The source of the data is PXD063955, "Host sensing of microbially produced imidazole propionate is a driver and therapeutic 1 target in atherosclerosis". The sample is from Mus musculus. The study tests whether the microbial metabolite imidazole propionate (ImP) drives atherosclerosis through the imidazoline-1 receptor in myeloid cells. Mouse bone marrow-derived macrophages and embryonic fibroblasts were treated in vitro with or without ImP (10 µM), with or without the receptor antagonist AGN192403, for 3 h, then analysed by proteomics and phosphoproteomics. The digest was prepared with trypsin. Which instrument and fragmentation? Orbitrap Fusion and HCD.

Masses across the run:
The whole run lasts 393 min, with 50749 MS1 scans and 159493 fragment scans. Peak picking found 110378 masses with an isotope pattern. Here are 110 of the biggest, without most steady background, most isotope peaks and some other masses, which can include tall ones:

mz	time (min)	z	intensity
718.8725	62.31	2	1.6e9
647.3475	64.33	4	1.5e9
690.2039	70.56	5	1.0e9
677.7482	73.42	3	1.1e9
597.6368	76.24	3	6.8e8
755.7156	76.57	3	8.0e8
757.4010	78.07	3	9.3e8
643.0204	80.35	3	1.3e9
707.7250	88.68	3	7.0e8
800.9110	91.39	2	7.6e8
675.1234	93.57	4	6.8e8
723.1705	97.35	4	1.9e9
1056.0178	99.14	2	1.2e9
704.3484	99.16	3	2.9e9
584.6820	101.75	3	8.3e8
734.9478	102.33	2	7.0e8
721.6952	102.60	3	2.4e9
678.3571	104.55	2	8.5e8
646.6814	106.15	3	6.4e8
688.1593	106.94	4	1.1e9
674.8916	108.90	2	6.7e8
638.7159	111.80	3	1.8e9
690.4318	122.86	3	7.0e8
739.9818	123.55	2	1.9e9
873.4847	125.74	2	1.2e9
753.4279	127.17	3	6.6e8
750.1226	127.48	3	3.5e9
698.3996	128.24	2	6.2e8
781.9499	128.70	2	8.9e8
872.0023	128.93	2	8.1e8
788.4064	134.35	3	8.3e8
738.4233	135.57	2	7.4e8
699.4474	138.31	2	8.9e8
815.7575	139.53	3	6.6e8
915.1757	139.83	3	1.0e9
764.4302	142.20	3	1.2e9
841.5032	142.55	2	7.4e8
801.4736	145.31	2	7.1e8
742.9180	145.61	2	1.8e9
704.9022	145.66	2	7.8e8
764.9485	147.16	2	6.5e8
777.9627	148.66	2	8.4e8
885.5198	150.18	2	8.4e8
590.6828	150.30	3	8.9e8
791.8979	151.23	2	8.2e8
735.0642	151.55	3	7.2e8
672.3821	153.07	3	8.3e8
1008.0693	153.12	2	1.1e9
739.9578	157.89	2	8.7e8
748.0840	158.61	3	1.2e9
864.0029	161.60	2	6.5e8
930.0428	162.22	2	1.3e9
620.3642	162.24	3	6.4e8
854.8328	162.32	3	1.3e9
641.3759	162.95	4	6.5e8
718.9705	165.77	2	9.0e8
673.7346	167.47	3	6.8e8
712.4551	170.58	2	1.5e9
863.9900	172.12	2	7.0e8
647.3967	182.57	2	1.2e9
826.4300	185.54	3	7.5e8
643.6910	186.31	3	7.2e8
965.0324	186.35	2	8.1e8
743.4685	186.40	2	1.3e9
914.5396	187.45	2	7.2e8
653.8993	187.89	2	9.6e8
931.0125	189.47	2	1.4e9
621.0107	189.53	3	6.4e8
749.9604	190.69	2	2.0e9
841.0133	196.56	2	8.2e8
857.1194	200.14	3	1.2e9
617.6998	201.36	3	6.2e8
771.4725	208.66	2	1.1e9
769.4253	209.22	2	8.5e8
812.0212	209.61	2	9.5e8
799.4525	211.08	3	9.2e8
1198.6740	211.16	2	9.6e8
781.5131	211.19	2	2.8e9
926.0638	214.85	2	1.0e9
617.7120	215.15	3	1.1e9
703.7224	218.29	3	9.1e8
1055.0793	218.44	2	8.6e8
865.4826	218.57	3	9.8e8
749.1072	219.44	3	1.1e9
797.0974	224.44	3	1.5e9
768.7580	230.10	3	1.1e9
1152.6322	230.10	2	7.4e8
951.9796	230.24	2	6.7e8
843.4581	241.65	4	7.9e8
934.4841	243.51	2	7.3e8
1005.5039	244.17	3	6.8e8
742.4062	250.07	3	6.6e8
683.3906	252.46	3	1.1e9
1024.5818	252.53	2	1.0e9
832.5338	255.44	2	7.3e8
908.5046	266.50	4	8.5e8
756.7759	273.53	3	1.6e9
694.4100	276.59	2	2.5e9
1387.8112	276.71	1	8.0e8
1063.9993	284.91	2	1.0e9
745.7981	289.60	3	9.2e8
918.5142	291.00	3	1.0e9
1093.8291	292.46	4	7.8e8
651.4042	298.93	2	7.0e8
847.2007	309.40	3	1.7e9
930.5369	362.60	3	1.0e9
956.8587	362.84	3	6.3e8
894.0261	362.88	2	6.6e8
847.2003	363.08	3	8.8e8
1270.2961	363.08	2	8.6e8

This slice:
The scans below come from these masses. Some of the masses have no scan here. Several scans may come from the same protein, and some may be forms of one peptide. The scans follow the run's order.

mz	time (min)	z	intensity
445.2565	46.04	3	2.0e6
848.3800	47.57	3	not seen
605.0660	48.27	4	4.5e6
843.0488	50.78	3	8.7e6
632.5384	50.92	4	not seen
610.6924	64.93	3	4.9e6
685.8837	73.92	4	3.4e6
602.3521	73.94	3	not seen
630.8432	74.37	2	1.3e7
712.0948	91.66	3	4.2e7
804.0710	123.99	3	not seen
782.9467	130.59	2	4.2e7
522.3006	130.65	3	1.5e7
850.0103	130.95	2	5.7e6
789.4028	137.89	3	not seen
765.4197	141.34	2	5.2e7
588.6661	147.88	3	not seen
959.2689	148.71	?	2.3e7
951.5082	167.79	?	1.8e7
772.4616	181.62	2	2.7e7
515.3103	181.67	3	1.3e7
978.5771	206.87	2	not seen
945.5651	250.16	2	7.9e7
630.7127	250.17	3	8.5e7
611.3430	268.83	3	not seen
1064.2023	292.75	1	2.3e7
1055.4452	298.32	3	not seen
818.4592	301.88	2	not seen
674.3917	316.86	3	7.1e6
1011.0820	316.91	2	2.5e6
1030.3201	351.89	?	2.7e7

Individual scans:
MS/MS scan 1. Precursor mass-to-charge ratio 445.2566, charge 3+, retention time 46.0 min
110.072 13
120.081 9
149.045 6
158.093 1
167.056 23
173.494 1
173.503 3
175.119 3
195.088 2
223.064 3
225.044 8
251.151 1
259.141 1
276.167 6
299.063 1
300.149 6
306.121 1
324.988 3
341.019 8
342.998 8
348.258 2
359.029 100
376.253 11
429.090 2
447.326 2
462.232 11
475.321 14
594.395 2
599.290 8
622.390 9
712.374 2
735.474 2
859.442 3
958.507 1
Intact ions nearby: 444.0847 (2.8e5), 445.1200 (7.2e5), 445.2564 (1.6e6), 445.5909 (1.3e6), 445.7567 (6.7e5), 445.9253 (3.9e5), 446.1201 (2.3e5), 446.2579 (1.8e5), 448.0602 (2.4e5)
Fragment annotation: 175.12: y1 +R, 276.17: y2 +T, 462.23: y4 +GE, 599.29: y5 +H, 300.15: y5(2+), 712.37: y6 +L, 859.44: y7 +F, 958.51: y8 +V, 376.25: b1 +(+304.21)-A, 475.32: b2 +V, 622.39: b3 +F, 735.47: b4 +L, 158.09: y1-NH3, 259.14: y2-NH3, 348.26: a1, 447.33: a2, 594.40: a3, 110.07: imm H, 120.08: imm F
Proposed peptides:
- (+304.21)-AVFLHGETR (99%)

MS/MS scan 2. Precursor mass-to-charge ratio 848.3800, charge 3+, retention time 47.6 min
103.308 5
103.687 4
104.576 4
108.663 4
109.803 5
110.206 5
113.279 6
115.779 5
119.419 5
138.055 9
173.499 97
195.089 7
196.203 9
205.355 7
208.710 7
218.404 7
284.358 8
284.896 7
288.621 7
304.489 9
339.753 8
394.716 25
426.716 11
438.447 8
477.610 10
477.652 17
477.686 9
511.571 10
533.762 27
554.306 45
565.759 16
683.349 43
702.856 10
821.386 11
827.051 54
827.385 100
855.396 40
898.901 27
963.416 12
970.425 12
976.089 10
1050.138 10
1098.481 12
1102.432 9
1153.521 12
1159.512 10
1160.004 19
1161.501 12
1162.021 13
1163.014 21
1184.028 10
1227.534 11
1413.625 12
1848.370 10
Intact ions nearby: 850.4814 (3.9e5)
Fragment annotation: 554.31: y5, 683.35: y6 +E, 855.40: y8 +GD, 970.43: y9 +D, 1098.48: y10 +Q, 1227.53: y11 +E, 1413.63: y13 +SV, 426.72: b4(2+), 565.76: b6(2+) +YD, 827.05: prec-CH4SO(3+), 827.39: prec-CH4SO(3+) 13C
Proposed peptides:
- (+304.21)-M(+15.99)REDYDSVEQDGDEPGPQR (90%)

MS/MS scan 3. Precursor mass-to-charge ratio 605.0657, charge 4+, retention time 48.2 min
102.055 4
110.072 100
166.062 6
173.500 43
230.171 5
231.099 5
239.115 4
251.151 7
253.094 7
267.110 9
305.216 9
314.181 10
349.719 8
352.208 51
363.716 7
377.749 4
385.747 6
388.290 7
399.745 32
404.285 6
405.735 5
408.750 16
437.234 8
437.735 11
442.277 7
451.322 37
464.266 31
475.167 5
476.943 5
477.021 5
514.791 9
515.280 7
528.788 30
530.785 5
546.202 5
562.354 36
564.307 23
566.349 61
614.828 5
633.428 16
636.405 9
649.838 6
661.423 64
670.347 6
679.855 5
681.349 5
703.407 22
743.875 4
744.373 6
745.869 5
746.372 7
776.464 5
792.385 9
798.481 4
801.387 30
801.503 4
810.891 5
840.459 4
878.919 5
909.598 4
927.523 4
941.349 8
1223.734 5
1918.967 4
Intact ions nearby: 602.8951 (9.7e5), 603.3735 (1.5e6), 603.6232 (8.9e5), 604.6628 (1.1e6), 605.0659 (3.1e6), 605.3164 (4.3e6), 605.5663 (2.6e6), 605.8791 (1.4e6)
Fragment annotation: 451.32: y1 +K(+304.21), 566.35: y2 +D, 703.41: y3 +H, 352.21: y3(2+), 408.75: y4(2+) +I, 530.79: y6(2+) +ED, 681.35: y9(2+) +ATE, 745.87: y10(2+) +E, 878.92: y12(2+) +HE, 404.29: b1 +(+304.21)-V, 562.35: b3 +TG, 661.42: b4 +V, 798.48: b5 +H, 399.75: b5(2+), 927.52: b6 +E, 464.27: b6(2+), 528.79: b7(2+) +E, 564.31: b8(2+) +A, 614.83: b9(2+) +T, 743.88: b11(2+) +EE, 801.39: b12(2+) +D, 670.35: b10-H2O(2+), 792.39: b12-H2O(2+), 633.43: a4, 231.10: int. TE, 239.12: int. HE-CO, 251.15: int. IH, 253.09: int. HD, 267.11: int. HE, 475.17: int. TEED, 102.06: imm E, 110.07: imm H, 305.22: cleaved tag, 744.37: b11(2+) 13C, 746.37: y10(2+) 13C
Proposed peptides:
- (+304.21)-VTGVHEEATEEDIHDK(+304.21) (99%)

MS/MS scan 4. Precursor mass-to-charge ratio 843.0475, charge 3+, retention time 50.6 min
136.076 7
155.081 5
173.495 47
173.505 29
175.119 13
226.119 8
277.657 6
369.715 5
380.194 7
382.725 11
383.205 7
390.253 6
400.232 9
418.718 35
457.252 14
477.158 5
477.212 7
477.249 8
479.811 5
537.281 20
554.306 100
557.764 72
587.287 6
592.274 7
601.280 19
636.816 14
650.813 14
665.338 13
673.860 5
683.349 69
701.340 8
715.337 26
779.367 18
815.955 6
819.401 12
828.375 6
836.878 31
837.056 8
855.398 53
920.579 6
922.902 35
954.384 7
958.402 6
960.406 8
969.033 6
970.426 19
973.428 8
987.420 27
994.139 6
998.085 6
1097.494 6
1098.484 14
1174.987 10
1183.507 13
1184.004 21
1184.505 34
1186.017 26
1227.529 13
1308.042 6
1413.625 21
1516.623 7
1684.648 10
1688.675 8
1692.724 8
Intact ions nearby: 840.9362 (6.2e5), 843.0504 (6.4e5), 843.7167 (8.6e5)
Relative to scan 2, the neutral mass is about 16.00 Da lighter. Shared peaks include scan 2's y5, y6, y8, y9, y10, y11 and y13. Moved by the same mass, divided by the ion's charge: that scan's b4(2+) to 418.72, b6(2+) to 557.76.
Fragment annotation: 175.12: y1 +R, 400.23: y3 +PQ, 457.25: y4 +G, 554.31: y5 +P, 277.66: y5(2+), 683.35: y6 +E, 855.40: y8 +GD, 970.43: y9 +D, 1098.48: y10 +Q, 1227.53: y11 +E, 1413.63: y13 +SV, 418.72: b4(2+), 557.76: b6(2+) +YD, 601.28: b7(2+) +S, 650.81: b8(2+) +V, 715.34: b9(2+) +E, 779.37: b10(2+) +Q, 836.88: b11(2+) +D, 922.90: b13(2+) +GD, 987.42: b14(2+) +E, 383.21: y3-NH3, 537.28: y5-NH3, 665.34: y6-H2O, 819.40: b4-NH3, 1097.49: b6-NH3, 592.27: b7-H2O(2+), 155.08: int. PG, 226.12: int. PQ, 380.19: int. PGPQ, 136.08: imm Y
Proposed peptides:
- (+304.21)-MREDYDSVEQDGDEPGPQR (99%)

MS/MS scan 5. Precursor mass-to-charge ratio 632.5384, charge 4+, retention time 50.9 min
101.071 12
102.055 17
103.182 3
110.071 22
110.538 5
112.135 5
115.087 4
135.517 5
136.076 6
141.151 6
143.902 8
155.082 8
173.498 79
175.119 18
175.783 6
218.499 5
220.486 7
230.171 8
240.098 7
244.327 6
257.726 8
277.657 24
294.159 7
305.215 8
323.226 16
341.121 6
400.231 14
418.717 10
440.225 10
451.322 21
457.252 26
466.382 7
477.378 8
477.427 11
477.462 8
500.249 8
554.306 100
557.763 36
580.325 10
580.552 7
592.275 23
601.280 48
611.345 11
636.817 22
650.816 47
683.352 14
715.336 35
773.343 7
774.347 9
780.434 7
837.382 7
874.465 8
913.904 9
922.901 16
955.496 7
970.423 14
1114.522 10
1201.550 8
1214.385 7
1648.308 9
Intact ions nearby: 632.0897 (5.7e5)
Same neutral mass as scan 4, in a different charge state and at about the same time. The peaks in common include that scan's b13(2+), y1, y3, y4, y5, y5(2+), y6 and y9.
Fragment annotation: 175.12: y1 +R, 400.23: y3 +PQ, 457.25: y4 +G, 554.31: y5 +P, 277.66: y5(2+), 683.35: y6 +E, 970.42: y9 +DGD, 418.72: b4(2+), 500.25: b5(2+) +Y, 1114.52: b6 +D, 557.76: b6(2+), 1201.55: b7 +S, 601.28: b7(2+), 650.82: b8(2+) +V, 715.34: b9(2+) +E, 922.90: b13(2+), 440.23: y4-NH3, 837.38: y8-H2O, 592.28: b7-H2O(2+), 913.90: b13-H2O(2+), 155.08: int. PG, 101.07: imm Q, 102.06: imm E, 136.08: imm Y, 305.22: cleaved tag
Proposed peptides:
- (+304.21)-MREDYDSVEQDGDEPGPQR (99%)

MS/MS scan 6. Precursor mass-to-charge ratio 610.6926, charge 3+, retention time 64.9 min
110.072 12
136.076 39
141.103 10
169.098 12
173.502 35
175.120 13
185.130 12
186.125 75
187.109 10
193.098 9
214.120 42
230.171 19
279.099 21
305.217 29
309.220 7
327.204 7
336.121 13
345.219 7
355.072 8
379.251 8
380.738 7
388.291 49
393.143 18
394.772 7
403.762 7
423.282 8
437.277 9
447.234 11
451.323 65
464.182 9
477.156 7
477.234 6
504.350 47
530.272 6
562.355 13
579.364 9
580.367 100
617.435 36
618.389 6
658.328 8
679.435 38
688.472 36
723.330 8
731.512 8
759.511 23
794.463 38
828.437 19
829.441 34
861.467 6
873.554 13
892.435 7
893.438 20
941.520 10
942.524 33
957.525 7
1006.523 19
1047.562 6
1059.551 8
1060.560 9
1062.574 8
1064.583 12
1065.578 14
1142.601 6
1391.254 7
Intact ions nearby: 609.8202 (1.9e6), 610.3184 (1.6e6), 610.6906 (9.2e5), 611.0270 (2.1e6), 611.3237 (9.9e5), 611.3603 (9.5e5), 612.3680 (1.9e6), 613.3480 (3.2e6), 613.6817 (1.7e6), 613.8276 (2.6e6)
Fragment annotation: 451.32: y1 +K(+304.21), 580.37: y2 +E, 679.44: y3 +V, 794.46: y4 +D, 957.53: y5 +Y, 1142.60: y8 +AGG, 504.35: b2 +K(+304.21)A, 617.44: b3 +L, 309.22: b3(2+), 688.47: b4 +A, 759.51: b5 +A, 873.55: b7 +GG, 437.28: b7(2+), 562.36: y2-H2O, 731.51: a5, 327.20: int. ALAA, 336.12: int. GYD, 393.14: int. GGYD, 136.08: imm Y, 305.22: cleaved tag
Proposed peptides:
- K(+304.21)ALAAGGYDVEK(+304.21) (98%)

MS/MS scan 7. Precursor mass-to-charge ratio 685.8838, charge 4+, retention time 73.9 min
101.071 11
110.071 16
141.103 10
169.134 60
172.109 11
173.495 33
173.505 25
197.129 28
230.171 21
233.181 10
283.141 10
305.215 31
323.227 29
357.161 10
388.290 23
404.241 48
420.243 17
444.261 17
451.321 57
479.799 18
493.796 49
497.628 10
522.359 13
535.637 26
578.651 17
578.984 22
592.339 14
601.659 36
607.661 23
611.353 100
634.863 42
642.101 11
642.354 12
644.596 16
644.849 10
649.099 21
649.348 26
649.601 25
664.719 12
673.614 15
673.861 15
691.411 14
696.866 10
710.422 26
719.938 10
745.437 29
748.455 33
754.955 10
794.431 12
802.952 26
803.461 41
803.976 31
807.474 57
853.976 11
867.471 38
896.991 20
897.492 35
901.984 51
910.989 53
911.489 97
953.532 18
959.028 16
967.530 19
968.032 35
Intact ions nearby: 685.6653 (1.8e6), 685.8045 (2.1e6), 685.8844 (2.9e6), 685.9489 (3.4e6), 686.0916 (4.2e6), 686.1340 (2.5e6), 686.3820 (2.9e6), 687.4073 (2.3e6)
Fragment annotation: 451.32: y1 +K(+304.21), 611.35: y2 +C(+57.02), 710.42: y3 +V, 807.47: y4 +P, 404.24: y4(2+), 745.44: b8(2+), 802.95: b9(2+) +D, 535.64: b9(3+), 867.47: b10(2+) +E, 578.65: b10(3+), 910.99: b11(2+) +S, 607.66: b11(3+), 967.53: b12(2+) +L, 794.43: b9-NH3(2+), 901.98: b11-H2O(2+), 357.16: int. PVC(+57.02), 305.22: cleaved tag, 578.98: b10(3+) 13C, 803.46: b9(2+) 13C, 911.49: b11(2+) 13C, 968.03: b12(2+) 13C
Proposed peptides:
- (+304.21)-K(+304.21)PRPSEADDESLPVC(+57.02)K(+304.21) (99%)

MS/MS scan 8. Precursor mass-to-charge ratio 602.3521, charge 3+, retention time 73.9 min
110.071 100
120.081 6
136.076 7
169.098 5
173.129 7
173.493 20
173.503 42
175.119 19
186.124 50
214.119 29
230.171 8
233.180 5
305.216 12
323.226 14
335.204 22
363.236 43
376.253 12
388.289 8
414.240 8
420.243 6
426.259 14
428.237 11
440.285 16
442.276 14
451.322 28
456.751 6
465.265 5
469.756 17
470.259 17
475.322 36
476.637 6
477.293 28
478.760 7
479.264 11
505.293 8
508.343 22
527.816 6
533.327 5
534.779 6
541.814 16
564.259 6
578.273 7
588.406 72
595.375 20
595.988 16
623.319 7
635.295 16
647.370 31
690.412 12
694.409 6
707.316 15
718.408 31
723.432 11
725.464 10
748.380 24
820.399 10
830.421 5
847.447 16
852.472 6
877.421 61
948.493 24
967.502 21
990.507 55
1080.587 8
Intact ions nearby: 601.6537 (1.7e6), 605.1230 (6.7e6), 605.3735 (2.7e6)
Fragment annotation: 451.32: y1 +K(+304.21), 508.34: y2 +G, 595.38: y3 +S, 723.43: y4 +Q, 852.47: y5 +E, 967.50: y6 +D, 1080.59: y7 +I, 376.25: b1 +(+304.21)-A, 475.32: b2 +V, 588.41: b3 +I, 725.46: b4 +H, 363.24: b4(2+), 477.29: b6(2+) +ID, 541.81: b7(2+) +E, 479.26: int. IHID, 110.07: imm H, 305.22: cleaved tag
Proposed peptides:
- (+304.21)-AVIHIDEQSGK(+304.21) (99%)
Probably mixed in: (+304.21)-DLNAHTVLAASC(+57.02)AR (3+), giving 175.12: y1, 533.33: b2, 564.26: y5, 635.30: y6, 647.37: b3, 718.41: b4, 748.38: y7, 847.45: y8, 948.49: y9

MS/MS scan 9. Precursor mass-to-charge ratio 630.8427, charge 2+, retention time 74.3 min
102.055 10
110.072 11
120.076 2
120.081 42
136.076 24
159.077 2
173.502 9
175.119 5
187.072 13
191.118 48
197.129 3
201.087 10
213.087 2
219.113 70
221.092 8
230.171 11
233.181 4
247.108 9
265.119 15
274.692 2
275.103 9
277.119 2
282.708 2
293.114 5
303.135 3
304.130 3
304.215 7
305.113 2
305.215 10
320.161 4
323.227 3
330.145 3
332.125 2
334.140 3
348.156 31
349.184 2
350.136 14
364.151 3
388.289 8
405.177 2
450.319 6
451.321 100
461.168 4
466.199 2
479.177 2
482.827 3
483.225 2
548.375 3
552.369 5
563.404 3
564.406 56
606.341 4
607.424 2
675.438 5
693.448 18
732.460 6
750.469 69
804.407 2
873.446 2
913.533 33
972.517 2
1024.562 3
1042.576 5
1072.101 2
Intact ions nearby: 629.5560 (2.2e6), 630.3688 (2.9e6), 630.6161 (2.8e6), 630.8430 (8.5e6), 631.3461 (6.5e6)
Fragment annotation: 451.32: y1 +K(+304.21), 564.41: y2 +I, 693.45: y3 +E, 750.47: y4 +G, 913.53: y5 +Y, 1042.58: y6 +E, 219.11: b2 +FA, 348.16: b3 +E, 675.44: y3-H2O, 732.46: y4-H2O, 1024.56: y6-H2O, 330.15: b3-H2O, 191.12: a2, 320.16: a3, 159.08: int. GE-CO, 187.07: int. GE, 201.09: int. AE, 221.09: int. YG, 265.12: int. EY-CO, 275.10: int. EY-H2O, 293.11: int. EY, 332.13: int. EYG-H2O, 350.14: int. EYG, 364.15: int. AEY, 479.18: int. EYGE, 102.06: imm E, 120.08: imm F, 136.08: imm Y, 305.22: cleaved tag
Proposed peptides:
- FAEYGEIK(+304.21) (99%)

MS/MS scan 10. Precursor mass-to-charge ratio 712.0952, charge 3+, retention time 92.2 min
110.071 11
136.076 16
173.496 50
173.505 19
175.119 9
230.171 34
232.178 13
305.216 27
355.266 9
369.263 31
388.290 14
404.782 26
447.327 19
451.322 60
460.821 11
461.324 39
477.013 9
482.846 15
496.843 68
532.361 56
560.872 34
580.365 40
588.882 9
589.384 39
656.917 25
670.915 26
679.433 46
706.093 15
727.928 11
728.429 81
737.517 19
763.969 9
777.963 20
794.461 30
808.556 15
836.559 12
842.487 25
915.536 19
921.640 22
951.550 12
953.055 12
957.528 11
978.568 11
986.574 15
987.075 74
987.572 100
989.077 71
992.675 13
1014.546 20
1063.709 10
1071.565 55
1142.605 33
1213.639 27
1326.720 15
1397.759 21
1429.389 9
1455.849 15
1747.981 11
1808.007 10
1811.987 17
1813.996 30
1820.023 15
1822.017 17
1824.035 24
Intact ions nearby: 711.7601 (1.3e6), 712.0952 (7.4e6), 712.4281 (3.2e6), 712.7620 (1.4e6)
Relative to scan 6, the neutral mass is about 304.21 Da heavier. The peaks in common include that scan's y1, y2, y3, y4, y5 and y8. Moved by the same mass, divided by the ion's charge: scan 6's b2 to 808.56, b3 to 921.64, b3(2+) to 461.32, b4 to 992.68, b5 to 1063.71.
Fragment annotation: 451.32: y1 +K(+304.21), 580.37: y2 +E, 679.43: y3 +V, 794.46: y4 +D, 957.53: y5 +Y, 1014.55: y6 +G, 1071.57: y7 +G, 1142.61: y8 +A, 1213.64: y9 +A, 1326.72: y10 +L, 1397.76: y11 +A, 737.52: b1 +(+304.21)-K(+304.21), 369.26: b1(2+), 808.56: b2 +A, 404.78: b2(2+), 921.64: b3 +L, 461.32: b3(2+), 992.68: b4 +A, 496.84: b4(2+), 1063.71: b5 +A, 532.36: b5(2+), 560.87: b6(2+) +G, 589.38: b7(2+) +G, 670.92: b8(2+) +Y, 1455.85: b9 +D, 728.43: b9(2+), 777.96: b10(2+) +V, 842.49: b11(2+) +E, 706.09: prec-H2O(3+), 136.08: imm Y, 305.22: cleaved tag
Proposed peptides:
- (+304.21)-K(+304.21)ALAAGGYDVEK(+304.21) (99%)

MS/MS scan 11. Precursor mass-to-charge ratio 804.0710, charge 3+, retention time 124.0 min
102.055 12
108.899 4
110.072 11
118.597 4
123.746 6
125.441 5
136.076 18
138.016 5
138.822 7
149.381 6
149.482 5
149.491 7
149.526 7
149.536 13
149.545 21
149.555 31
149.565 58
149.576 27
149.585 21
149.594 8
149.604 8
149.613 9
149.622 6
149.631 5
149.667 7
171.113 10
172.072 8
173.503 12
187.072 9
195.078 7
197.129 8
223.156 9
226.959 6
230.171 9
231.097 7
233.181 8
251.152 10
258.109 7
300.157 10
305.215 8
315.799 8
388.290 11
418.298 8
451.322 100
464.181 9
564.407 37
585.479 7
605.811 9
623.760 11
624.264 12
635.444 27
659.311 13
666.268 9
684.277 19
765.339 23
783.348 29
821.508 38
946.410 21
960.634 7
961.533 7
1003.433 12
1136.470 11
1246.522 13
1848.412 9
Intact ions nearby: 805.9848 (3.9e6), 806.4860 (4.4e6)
Fragment annotation: 451.32: y1 +K(+304.21), 564.41: y2 +L, 635.44: y3 +A, 821.51: y5 +GE, 251.15: b2 +HI, 684.28: b6, 783.35: b7 +V, 946.41: b8 +Y, 1003.43: b9 +G, 1246.52: b11 +NE, 623.76: b11(2+), 666.27: b6-H2O, 765.34: b7-H2O, 223.16: a2, 171.11: int. IG, 172.07: int. GN, 187.07: int. GE, 231.10: int. ET, 258.11: int. GEA, 300.16: int. EIG, 464.18: int. YGNE, 102.06: imm E, 110.07: imm H, 136.08: imm Y, 305.22: cleaved tag, 624.26: b11(2+) 13C
Proposed peptides:
- HIDC(+57.02)ASVYGNETEIGEALK(+304.21) (99%)

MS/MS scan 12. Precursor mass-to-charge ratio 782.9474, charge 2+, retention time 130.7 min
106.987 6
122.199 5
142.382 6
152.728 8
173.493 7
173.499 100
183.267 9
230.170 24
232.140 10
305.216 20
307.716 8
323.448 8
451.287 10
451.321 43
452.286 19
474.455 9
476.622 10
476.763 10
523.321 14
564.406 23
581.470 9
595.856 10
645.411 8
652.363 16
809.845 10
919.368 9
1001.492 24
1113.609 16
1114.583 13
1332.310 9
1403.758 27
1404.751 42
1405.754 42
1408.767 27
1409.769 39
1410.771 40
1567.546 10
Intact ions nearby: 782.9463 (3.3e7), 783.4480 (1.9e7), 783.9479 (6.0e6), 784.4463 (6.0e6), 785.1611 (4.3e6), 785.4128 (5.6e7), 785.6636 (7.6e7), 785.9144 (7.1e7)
Relative to scan 9, this peptide measures about 304.21 Da heavier. Recurring here: scan 9's y1 and y2. Moved by the same mass: that scan's b2 to 523.32, b3 to 652.36.
Fragment annotation: 451.32: y1 +K(+304.21), 564.41: y2 +I, 1113.61: y7, 452.29: b1 +(+304.21)-F, 523.32: b2 +A, 652.36: b3 +E, 1001.49: b6 +YGE, 1114.58: b7 +I, 305.22: cleaved tag
Proposed peptides:
- (+304.21)-FAEYGEIK(+304.21) (99%)

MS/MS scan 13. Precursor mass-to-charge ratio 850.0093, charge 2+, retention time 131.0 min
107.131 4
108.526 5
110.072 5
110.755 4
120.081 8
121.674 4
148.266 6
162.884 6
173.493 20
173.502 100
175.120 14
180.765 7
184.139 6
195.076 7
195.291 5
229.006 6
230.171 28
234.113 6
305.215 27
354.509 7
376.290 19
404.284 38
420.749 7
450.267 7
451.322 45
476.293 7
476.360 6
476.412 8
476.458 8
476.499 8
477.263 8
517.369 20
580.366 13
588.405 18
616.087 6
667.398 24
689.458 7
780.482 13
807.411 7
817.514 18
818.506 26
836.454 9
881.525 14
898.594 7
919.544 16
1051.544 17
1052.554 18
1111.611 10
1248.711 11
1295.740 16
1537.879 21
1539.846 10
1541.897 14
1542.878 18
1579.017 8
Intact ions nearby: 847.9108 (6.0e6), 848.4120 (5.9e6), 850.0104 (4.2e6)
Fragment annotation: 451.32: y1 +K(+304.21), 580.37: y2 +E, 667.40: y3 +S, 780.48: y4 +L, 881.53: y5 +T, 1111.61: y7 +TE, 1295.74: y9 +LA, 404.28: b1 +(+304.21)-V, 517.37: b2 +L, 588.41: b3 +A, 689.46: b4 +T, 818.51: b5 +E, 919.54: b6 +T, 1248.71: b9 +LSE, 376.29: a1, 305.22: cleaved tag
Proposed peptides:
- (+304.21)-VLATETLSEK(+304.21) (99%)

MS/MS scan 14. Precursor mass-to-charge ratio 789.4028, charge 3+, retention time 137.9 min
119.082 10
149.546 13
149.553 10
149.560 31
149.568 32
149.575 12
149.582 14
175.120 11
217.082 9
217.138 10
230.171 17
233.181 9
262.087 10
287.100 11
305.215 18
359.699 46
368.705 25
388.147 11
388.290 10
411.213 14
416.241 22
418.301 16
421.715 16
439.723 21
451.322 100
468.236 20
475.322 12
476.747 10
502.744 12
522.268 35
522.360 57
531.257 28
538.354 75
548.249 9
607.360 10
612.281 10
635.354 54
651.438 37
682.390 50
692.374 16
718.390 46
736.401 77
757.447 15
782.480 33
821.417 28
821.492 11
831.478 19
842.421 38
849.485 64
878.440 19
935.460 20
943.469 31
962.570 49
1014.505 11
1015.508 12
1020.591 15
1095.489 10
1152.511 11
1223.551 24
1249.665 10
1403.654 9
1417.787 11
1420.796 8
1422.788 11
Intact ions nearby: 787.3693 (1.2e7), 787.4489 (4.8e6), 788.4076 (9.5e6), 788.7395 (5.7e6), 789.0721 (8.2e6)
Fragment annotation: 451.32: y1 +K(+304.21), 538.35: y2 +S, 651.44: y3 +I, 782.48: y4 +M, 418.30: b1 +(+304.21)-L, 475.32: b2 +G, 635.35: b3 +C(+57.02), 692.37: b4 +G, 821.42: b5 +E, 878.44: b6 +G, 935.46: b7 +G, 1095.49: b8 +C(+57.02), 1152.51: b9 +G, 1223.55: b10 +A, 607.36: a3, 305.22: cleaved tag
Proposed peptides:
- (+304.21)-LGC(+57.02)GEGGC(+57.02)GAC(+57.02)TVMISK(+304.21) with an M+1 precursor (90%)

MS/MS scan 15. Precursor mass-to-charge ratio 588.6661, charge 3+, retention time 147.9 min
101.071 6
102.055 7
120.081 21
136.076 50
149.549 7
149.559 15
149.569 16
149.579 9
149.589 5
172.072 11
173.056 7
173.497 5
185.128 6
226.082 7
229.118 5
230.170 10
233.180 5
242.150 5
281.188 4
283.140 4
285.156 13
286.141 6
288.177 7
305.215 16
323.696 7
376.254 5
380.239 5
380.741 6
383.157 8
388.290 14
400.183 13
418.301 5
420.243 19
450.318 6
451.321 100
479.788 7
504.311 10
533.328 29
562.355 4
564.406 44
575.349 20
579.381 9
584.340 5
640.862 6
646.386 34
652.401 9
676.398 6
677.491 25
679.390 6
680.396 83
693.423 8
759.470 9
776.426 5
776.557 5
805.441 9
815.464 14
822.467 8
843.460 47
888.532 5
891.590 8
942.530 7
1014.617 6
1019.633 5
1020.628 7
Fragment annotation: 451.32: y1 +K(+304.21), 579.38: y2 +Q, 693.42: y3 +N, 822.47: y4 +E, 420.24: b1 +(+304.21)-D, 533.33: b2 +I, 680.40: b3 +F, 843.46: b4 +Y, 942.53: b5 +V, 562.36: y2-NH3, 676.40: y3-NH3, 805.44: y4-NH3, 652.40: a3, 815.46: a4, 229.12: int. VE, 101.07: imm Q, 102.06: imm E, 120.08: imm F, 136.08: imm Y, 305.22: cleaved tag
Proposed peptides:
- (+304.21)-DIFYVENQK(+304.21) (99%)

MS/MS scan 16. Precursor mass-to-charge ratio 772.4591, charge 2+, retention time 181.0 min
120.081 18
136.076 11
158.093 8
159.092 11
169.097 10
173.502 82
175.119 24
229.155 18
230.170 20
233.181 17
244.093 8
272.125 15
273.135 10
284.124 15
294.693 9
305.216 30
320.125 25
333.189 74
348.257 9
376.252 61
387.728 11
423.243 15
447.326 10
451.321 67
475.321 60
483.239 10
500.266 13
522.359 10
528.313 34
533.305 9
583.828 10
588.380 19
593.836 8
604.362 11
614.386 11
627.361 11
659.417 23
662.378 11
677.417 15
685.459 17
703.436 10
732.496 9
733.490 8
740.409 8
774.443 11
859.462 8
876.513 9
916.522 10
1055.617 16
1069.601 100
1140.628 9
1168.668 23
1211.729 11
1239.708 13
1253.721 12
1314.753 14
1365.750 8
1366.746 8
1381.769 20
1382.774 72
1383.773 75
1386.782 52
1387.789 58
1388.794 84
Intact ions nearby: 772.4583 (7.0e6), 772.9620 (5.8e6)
Fragment annotation: 175.12: y1 +R, 333.19: y3 +TG, 859.46: y8, 1069.60: y10 +PL, 1168.67: y11 +V, 376.25: b1 +(+304.21)-A, 475.32: b2 +V, 685.46: b4 +PL, 1211.73: b9, 158.09: y1-NH3, 348.26: a1, 447.33: a2, 305.22: cleaved tag
Proposed peptides:
- (+304.21)-AVPLINAIDTGR (90%)

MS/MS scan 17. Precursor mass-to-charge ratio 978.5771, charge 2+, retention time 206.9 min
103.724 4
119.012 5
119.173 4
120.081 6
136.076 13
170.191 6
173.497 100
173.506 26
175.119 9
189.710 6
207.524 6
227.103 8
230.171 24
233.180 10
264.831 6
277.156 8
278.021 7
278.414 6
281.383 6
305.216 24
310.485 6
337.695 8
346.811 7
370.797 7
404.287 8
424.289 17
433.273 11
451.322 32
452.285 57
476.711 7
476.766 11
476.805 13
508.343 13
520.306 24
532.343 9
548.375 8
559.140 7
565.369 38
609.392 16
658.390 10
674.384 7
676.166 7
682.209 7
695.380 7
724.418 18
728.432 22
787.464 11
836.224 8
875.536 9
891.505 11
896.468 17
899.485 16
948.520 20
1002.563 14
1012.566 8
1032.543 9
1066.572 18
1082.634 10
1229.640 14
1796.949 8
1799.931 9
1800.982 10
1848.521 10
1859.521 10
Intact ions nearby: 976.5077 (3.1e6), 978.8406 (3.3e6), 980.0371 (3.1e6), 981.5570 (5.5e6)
Fragment annotation: nothing assigned
Proposed peptides: not identified
A peptide near this m/z would explain some peaks: (+304.21)-FIYYGIGDDTGK(+304.21) (2+), giving 451.32: y1, 508.34: y2, 565.37: b2, 609.39: y3, 724.42: y4, 728.43: b3, 896.47: y6, 948.52: b5, 1066.57: y8, 1229.64: y9

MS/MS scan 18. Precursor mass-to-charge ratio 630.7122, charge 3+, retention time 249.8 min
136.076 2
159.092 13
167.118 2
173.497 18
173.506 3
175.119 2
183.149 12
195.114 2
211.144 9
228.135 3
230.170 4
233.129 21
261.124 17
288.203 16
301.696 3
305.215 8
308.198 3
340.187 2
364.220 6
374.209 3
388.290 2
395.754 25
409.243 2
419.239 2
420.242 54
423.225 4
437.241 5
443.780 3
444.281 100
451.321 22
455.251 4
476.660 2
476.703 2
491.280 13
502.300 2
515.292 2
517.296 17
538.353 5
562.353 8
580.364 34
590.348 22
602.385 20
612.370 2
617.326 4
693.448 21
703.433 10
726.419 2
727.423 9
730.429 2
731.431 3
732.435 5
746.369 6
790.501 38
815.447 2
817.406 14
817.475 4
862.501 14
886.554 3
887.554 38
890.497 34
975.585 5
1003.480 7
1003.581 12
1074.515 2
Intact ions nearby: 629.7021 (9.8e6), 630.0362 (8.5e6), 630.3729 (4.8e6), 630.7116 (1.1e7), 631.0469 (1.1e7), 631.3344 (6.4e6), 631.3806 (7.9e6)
Fragment annotation: 451.32: y1 +K(+304.21), 580.36: y2 +E, 693.45: y3 +L, 790.50: y4 +P, 395.75: y4(2+), 887.55: y5 +P, 444.28: y5(2+), 420.24: b1 +(+304.21)-D, 517.30: b2 +P, 890.50: b5 +IPY, 1003.58: b6 +L, 562.35: y2-H2O, 612.37: b3-H2O, 602.39: a3, 862.50: a5, 975.59: a6, 167.12: int. PP-CO, 183.15: int. PI-CO, 195.11: int. PP, 211.14: int. PI, 233.13: int. PY-CO, 261.12: int. PY, 308.20: int. PIP, 340.19: int. PLE, 374.21: int. IPY, 437.24: int. PPLE, 136.08: imm Y, 305.22: cleaved tag
Proposed peptides:
- (+304.21)-DPIPYLPPLEK(+304.21) (99%)

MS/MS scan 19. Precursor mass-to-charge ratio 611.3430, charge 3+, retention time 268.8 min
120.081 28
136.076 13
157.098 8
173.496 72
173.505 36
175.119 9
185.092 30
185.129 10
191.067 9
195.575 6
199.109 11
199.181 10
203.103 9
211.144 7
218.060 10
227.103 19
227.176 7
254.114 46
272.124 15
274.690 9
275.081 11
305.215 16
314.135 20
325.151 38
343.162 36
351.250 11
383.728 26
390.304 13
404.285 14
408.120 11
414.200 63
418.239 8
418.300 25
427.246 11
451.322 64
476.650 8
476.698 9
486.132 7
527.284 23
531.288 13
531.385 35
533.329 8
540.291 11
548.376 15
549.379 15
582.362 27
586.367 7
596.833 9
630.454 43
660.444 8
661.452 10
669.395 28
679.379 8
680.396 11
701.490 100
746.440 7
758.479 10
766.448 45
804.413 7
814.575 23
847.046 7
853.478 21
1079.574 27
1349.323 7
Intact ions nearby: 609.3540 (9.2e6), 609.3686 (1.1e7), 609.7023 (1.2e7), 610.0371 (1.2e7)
Fragment annotation: 451.32: y1 +K(+304.21), 582.36: y2 +M, 669.40: y3 +S, 766.45: y4 +P, 383.73: y4(2+), 853.48: y5 +S, 427.25: y5(2+), 1079.57: y7 +PE, 540.29: y7(2+), 596.83: y8(2+) +L, 185.09: b2 +(+42.01)-AA, 272.12: b3 +S, 343.16: b4 +A, 414.20: b5 +A, 527.28: b6 +L, 418.24: y5-H2O(2+), 531.29: y7-H2O(2+), 254.11: b3-H2O, 325.15: b4-H2O, 157.10: a2, 185.13: int. AL, 199.11: int. PE-CO, 199.18: int. LI-CO, 211.14: int. LP, 227.10: int. PE, 227.18: int. LI, 314.14: int. PES, 305.22: cleaved tag
Proposed peptides:
- (+42.01)-AASAALILPESPSMK(+304.21) (99%)

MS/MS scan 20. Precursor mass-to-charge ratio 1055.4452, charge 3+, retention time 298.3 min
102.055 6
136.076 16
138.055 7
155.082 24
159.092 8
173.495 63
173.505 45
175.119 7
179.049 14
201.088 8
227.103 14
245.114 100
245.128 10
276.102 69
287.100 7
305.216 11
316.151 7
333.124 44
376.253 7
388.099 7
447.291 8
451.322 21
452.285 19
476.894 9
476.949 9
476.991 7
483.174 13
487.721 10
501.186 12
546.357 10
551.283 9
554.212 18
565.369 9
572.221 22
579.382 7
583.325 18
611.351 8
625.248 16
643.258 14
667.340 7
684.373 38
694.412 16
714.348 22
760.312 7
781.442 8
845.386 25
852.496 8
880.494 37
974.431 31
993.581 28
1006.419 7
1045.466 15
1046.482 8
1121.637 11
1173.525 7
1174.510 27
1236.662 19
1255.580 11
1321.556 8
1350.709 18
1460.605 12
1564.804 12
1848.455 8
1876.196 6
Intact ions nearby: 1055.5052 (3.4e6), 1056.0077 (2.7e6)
Fragment annotation: 245.11: y2 +PE, 316.15: y3 +A, 551.28: b2 +(+304.21)-DM, 714.35: b3 +Y, 845.39: b4 +M, 974.43: b5 +E, 1045.47: b6 +A, 1174.51: b7 +E, 1460.61: b11, 227.10: y2-H2O, 287.10: int. GGDG, 102.06: imm E, 136.08: imm Y, 305.22: cleaved tag
Proposed peptides:
- (+304.21)-DMYMEAEGGDGYM(+15.99)APENGYLMEAAPE with an M+3 precursor (40%)
- (+304.21)-DMYMEAEGGDGYMAPENGYLM(+15.99)EAAPE with an M+3 precursor (25%)
- (+304.21)-DMYMEAEGGDGYM(+15.99)APEN(+0.98)GYLMEAAPE with an M+2 precursor (20%)

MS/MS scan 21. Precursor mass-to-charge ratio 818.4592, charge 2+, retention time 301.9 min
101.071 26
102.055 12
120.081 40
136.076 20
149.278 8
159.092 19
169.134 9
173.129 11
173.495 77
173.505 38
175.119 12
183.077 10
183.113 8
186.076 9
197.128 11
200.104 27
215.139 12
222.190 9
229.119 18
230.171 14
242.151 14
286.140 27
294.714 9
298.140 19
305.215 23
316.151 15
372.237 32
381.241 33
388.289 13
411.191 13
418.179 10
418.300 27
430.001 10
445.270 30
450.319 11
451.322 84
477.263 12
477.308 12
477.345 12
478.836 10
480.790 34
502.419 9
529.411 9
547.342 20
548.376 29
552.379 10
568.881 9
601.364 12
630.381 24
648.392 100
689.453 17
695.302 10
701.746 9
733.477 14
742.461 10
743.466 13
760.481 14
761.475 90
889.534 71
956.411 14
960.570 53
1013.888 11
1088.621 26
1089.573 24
Fragment annotation: 1089.57: y10, 418.30: b1 +(+304.21)-L, 547.34: b2 +E, 648.39: b3 +T, 761.48: b4 +I, 889.53: b5 +Q, 960.57: b6 +A, 1088.62: b7 +Q, 102.06: y1-H2O, 215.14: y2-H2O, 630.38: b3-H2O, 743.47: b4-H2O, 733.48: a4, 298.14: int. LDS-H2O, 316.15: int. LDS, 101.07: imm Q, 305.22: cleaved tag
Proposed peptides:
- (+304.21)-LETIQAQLDSLT (99%)

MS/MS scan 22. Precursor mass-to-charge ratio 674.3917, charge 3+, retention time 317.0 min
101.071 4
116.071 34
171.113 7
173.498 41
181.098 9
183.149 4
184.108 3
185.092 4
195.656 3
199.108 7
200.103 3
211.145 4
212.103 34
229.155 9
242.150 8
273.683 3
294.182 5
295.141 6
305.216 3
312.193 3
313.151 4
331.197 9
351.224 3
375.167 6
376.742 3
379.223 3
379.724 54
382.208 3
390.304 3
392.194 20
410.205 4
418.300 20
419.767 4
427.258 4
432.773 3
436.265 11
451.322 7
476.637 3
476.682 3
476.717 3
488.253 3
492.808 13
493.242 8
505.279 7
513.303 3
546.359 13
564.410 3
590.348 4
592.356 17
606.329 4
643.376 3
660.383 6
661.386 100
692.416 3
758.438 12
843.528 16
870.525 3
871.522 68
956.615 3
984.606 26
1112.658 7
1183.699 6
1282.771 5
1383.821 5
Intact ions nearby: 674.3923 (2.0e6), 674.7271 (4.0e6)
Fragment annotation: 116.07: y1 +P, 229.16: y2 +L, 427.26: y4 +PT, 418.30: b1 +(+304.21)-I, 546.36: b2 +Q, 661.39: b3 +D, 758.44: b4 +P, 871.52: b5 +L, 984.61: b6 +L, 1112.66: b7 +Q, 1183.70: b8 +A, 1282.77: b9 +V, 1383.82: b10 +T, 211.15: y2-H2O, 312.19: y3-H2O, 643.38: b3-H2O, 390.30: a1, 843.53: a5, 956.62: a6, 171.11: int. AV, 181.10: int. TP-H2O, 184.11: int. PN-CO, 199.11: int. TP, 200.10: int. QA, 212.10: int. PN, 242.15: int. LQ, 295.14: int. TPN-H2O, 313.15: int. TPN, 410.21: int. TPNP, 101.07: imm Q, 305.22: cleaved tag
Proposed peptides:
- (+304.21)-IQDPLLQAVTPNPTLP (99%)

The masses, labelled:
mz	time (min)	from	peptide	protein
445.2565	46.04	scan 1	(+304.21)-AVFLHGETR	Rpp30
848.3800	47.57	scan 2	(+304.21)-M(+15.99)REDYDSVEQDGDEPGPQR	Rbm8a
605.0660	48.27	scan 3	(+304.21)-VTGVHEEATEEDIHDK(+304.21)	Rbm8a
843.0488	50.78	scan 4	(+304.21)-MREDYDSVEQDGDEPGPQR	Rbm8a
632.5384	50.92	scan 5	(+304.21)-MREDYDSVEQDGDEPGPQR	Rbm8a
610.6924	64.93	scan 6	K(+304.21)ALAAGGYDVEK(+304.21)	H1-5
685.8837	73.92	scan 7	(+304.21)-K(+304.21)PRPSEADDESLPVC(+57.02)K(+304.21)	Rpp30
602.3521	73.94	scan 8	(+304.21)-AVIHIDEQSGK(+304.21)	Polr3a
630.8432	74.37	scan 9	FAEYGEIK(+304.21)	Rbm8a
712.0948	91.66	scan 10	(+304.21)-K(+304.21)ALAAGGYDVEK(+304.21)	H1-5
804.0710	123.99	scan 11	HIDC(+57.02)ASVYGNETEIGEALK(+304.21)	Akr1a1
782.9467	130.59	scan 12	(+304.21)-FAEYGEIK(+304.21)	Rbm8a
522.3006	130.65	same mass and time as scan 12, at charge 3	(+304.21)-FAEYGEIK(+304.21)	Rbm8a
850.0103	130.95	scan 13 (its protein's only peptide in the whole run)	(+304.21)-VLATETLSEK(+304.21)	Rlig1 (rests on one peptide)
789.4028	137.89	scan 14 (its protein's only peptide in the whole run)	(+304.21)-LGC(+57.02)GEGGC(+57.02)GAC(+57.02)TVMISK(+304.21) with an M+1 precursor	Xdh (rests on one peptide)
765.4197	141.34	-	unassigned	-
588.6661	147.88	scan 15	(+304.21)-DIFYVENQK(+304.21)	Phax
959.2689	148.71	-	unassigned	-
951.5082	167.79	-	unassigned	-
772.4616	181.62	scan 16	(+304.21)-AVPLINAIDTGR	Commd10
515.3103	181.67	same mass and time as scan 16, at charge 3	(+304.21)-AVPLINAIDTGR	Commd10
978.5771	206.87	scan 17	unassigned	-
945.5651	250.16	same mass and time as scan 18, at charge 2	(+304.21)-DPIPYLPPLEK(+304.21)	Snrnp70
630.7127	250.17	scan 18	(+304.21)-DPIPYLPPLEK(+304.21)	Snrnp70
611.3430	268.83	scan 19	(+42.01)-AASAALILPESPSMK(+304.21)	Commd10
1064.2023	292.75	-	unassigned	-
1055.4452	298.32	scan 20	(+304.21)-DMYMEAEGGDGYM(+15.99)APENGYLMEAAPE with an M+3 precursor (modification uncertain)	Snrnp70
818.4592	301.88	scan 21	(+304.21)-LETIQAQLDSLT	Commd10
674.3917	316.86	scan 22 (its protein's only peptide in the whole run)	(+304.21)-IQDPLLQAVTPNPTLP	Mettl1 (rests on one peptide)
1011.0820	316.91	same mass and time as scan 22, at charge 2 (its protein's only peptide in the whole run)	(+304.21)-IQDPLLQAVTPNPTLP	Mettl1 (rests on one peptide)
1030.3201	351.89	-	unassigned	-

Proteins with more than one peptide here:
- Scans 1 and 7: 2 peptides of Ribonuclease P protein subunit p30 (Rpp30, O88796). These scans cover residues 227-235 and 247-262 of its 268 residues.
- Scans 2, 3, 4, 5, 9 and 12: 3 peptides of RNA-binding protein 8A (Rbm8a, Q9CWZ3). These scans cover residues 50-68 and 77-100 of its 174 residues.
- Scans 16, 19 and 21: 3 peptides of COMM domain-containing protein 10 (Commd10, Q8JZY2). These scans cover residues 2-16, 18-29 and 191-202 of its 202 residues.
- Scans 18 and 20: 2 peptides of U1 small nuclear ribonucleoprotein 70 kDa (Snrnp70, Q62376). These scans cover residues 17-27 and 423-448 of its 448 residues.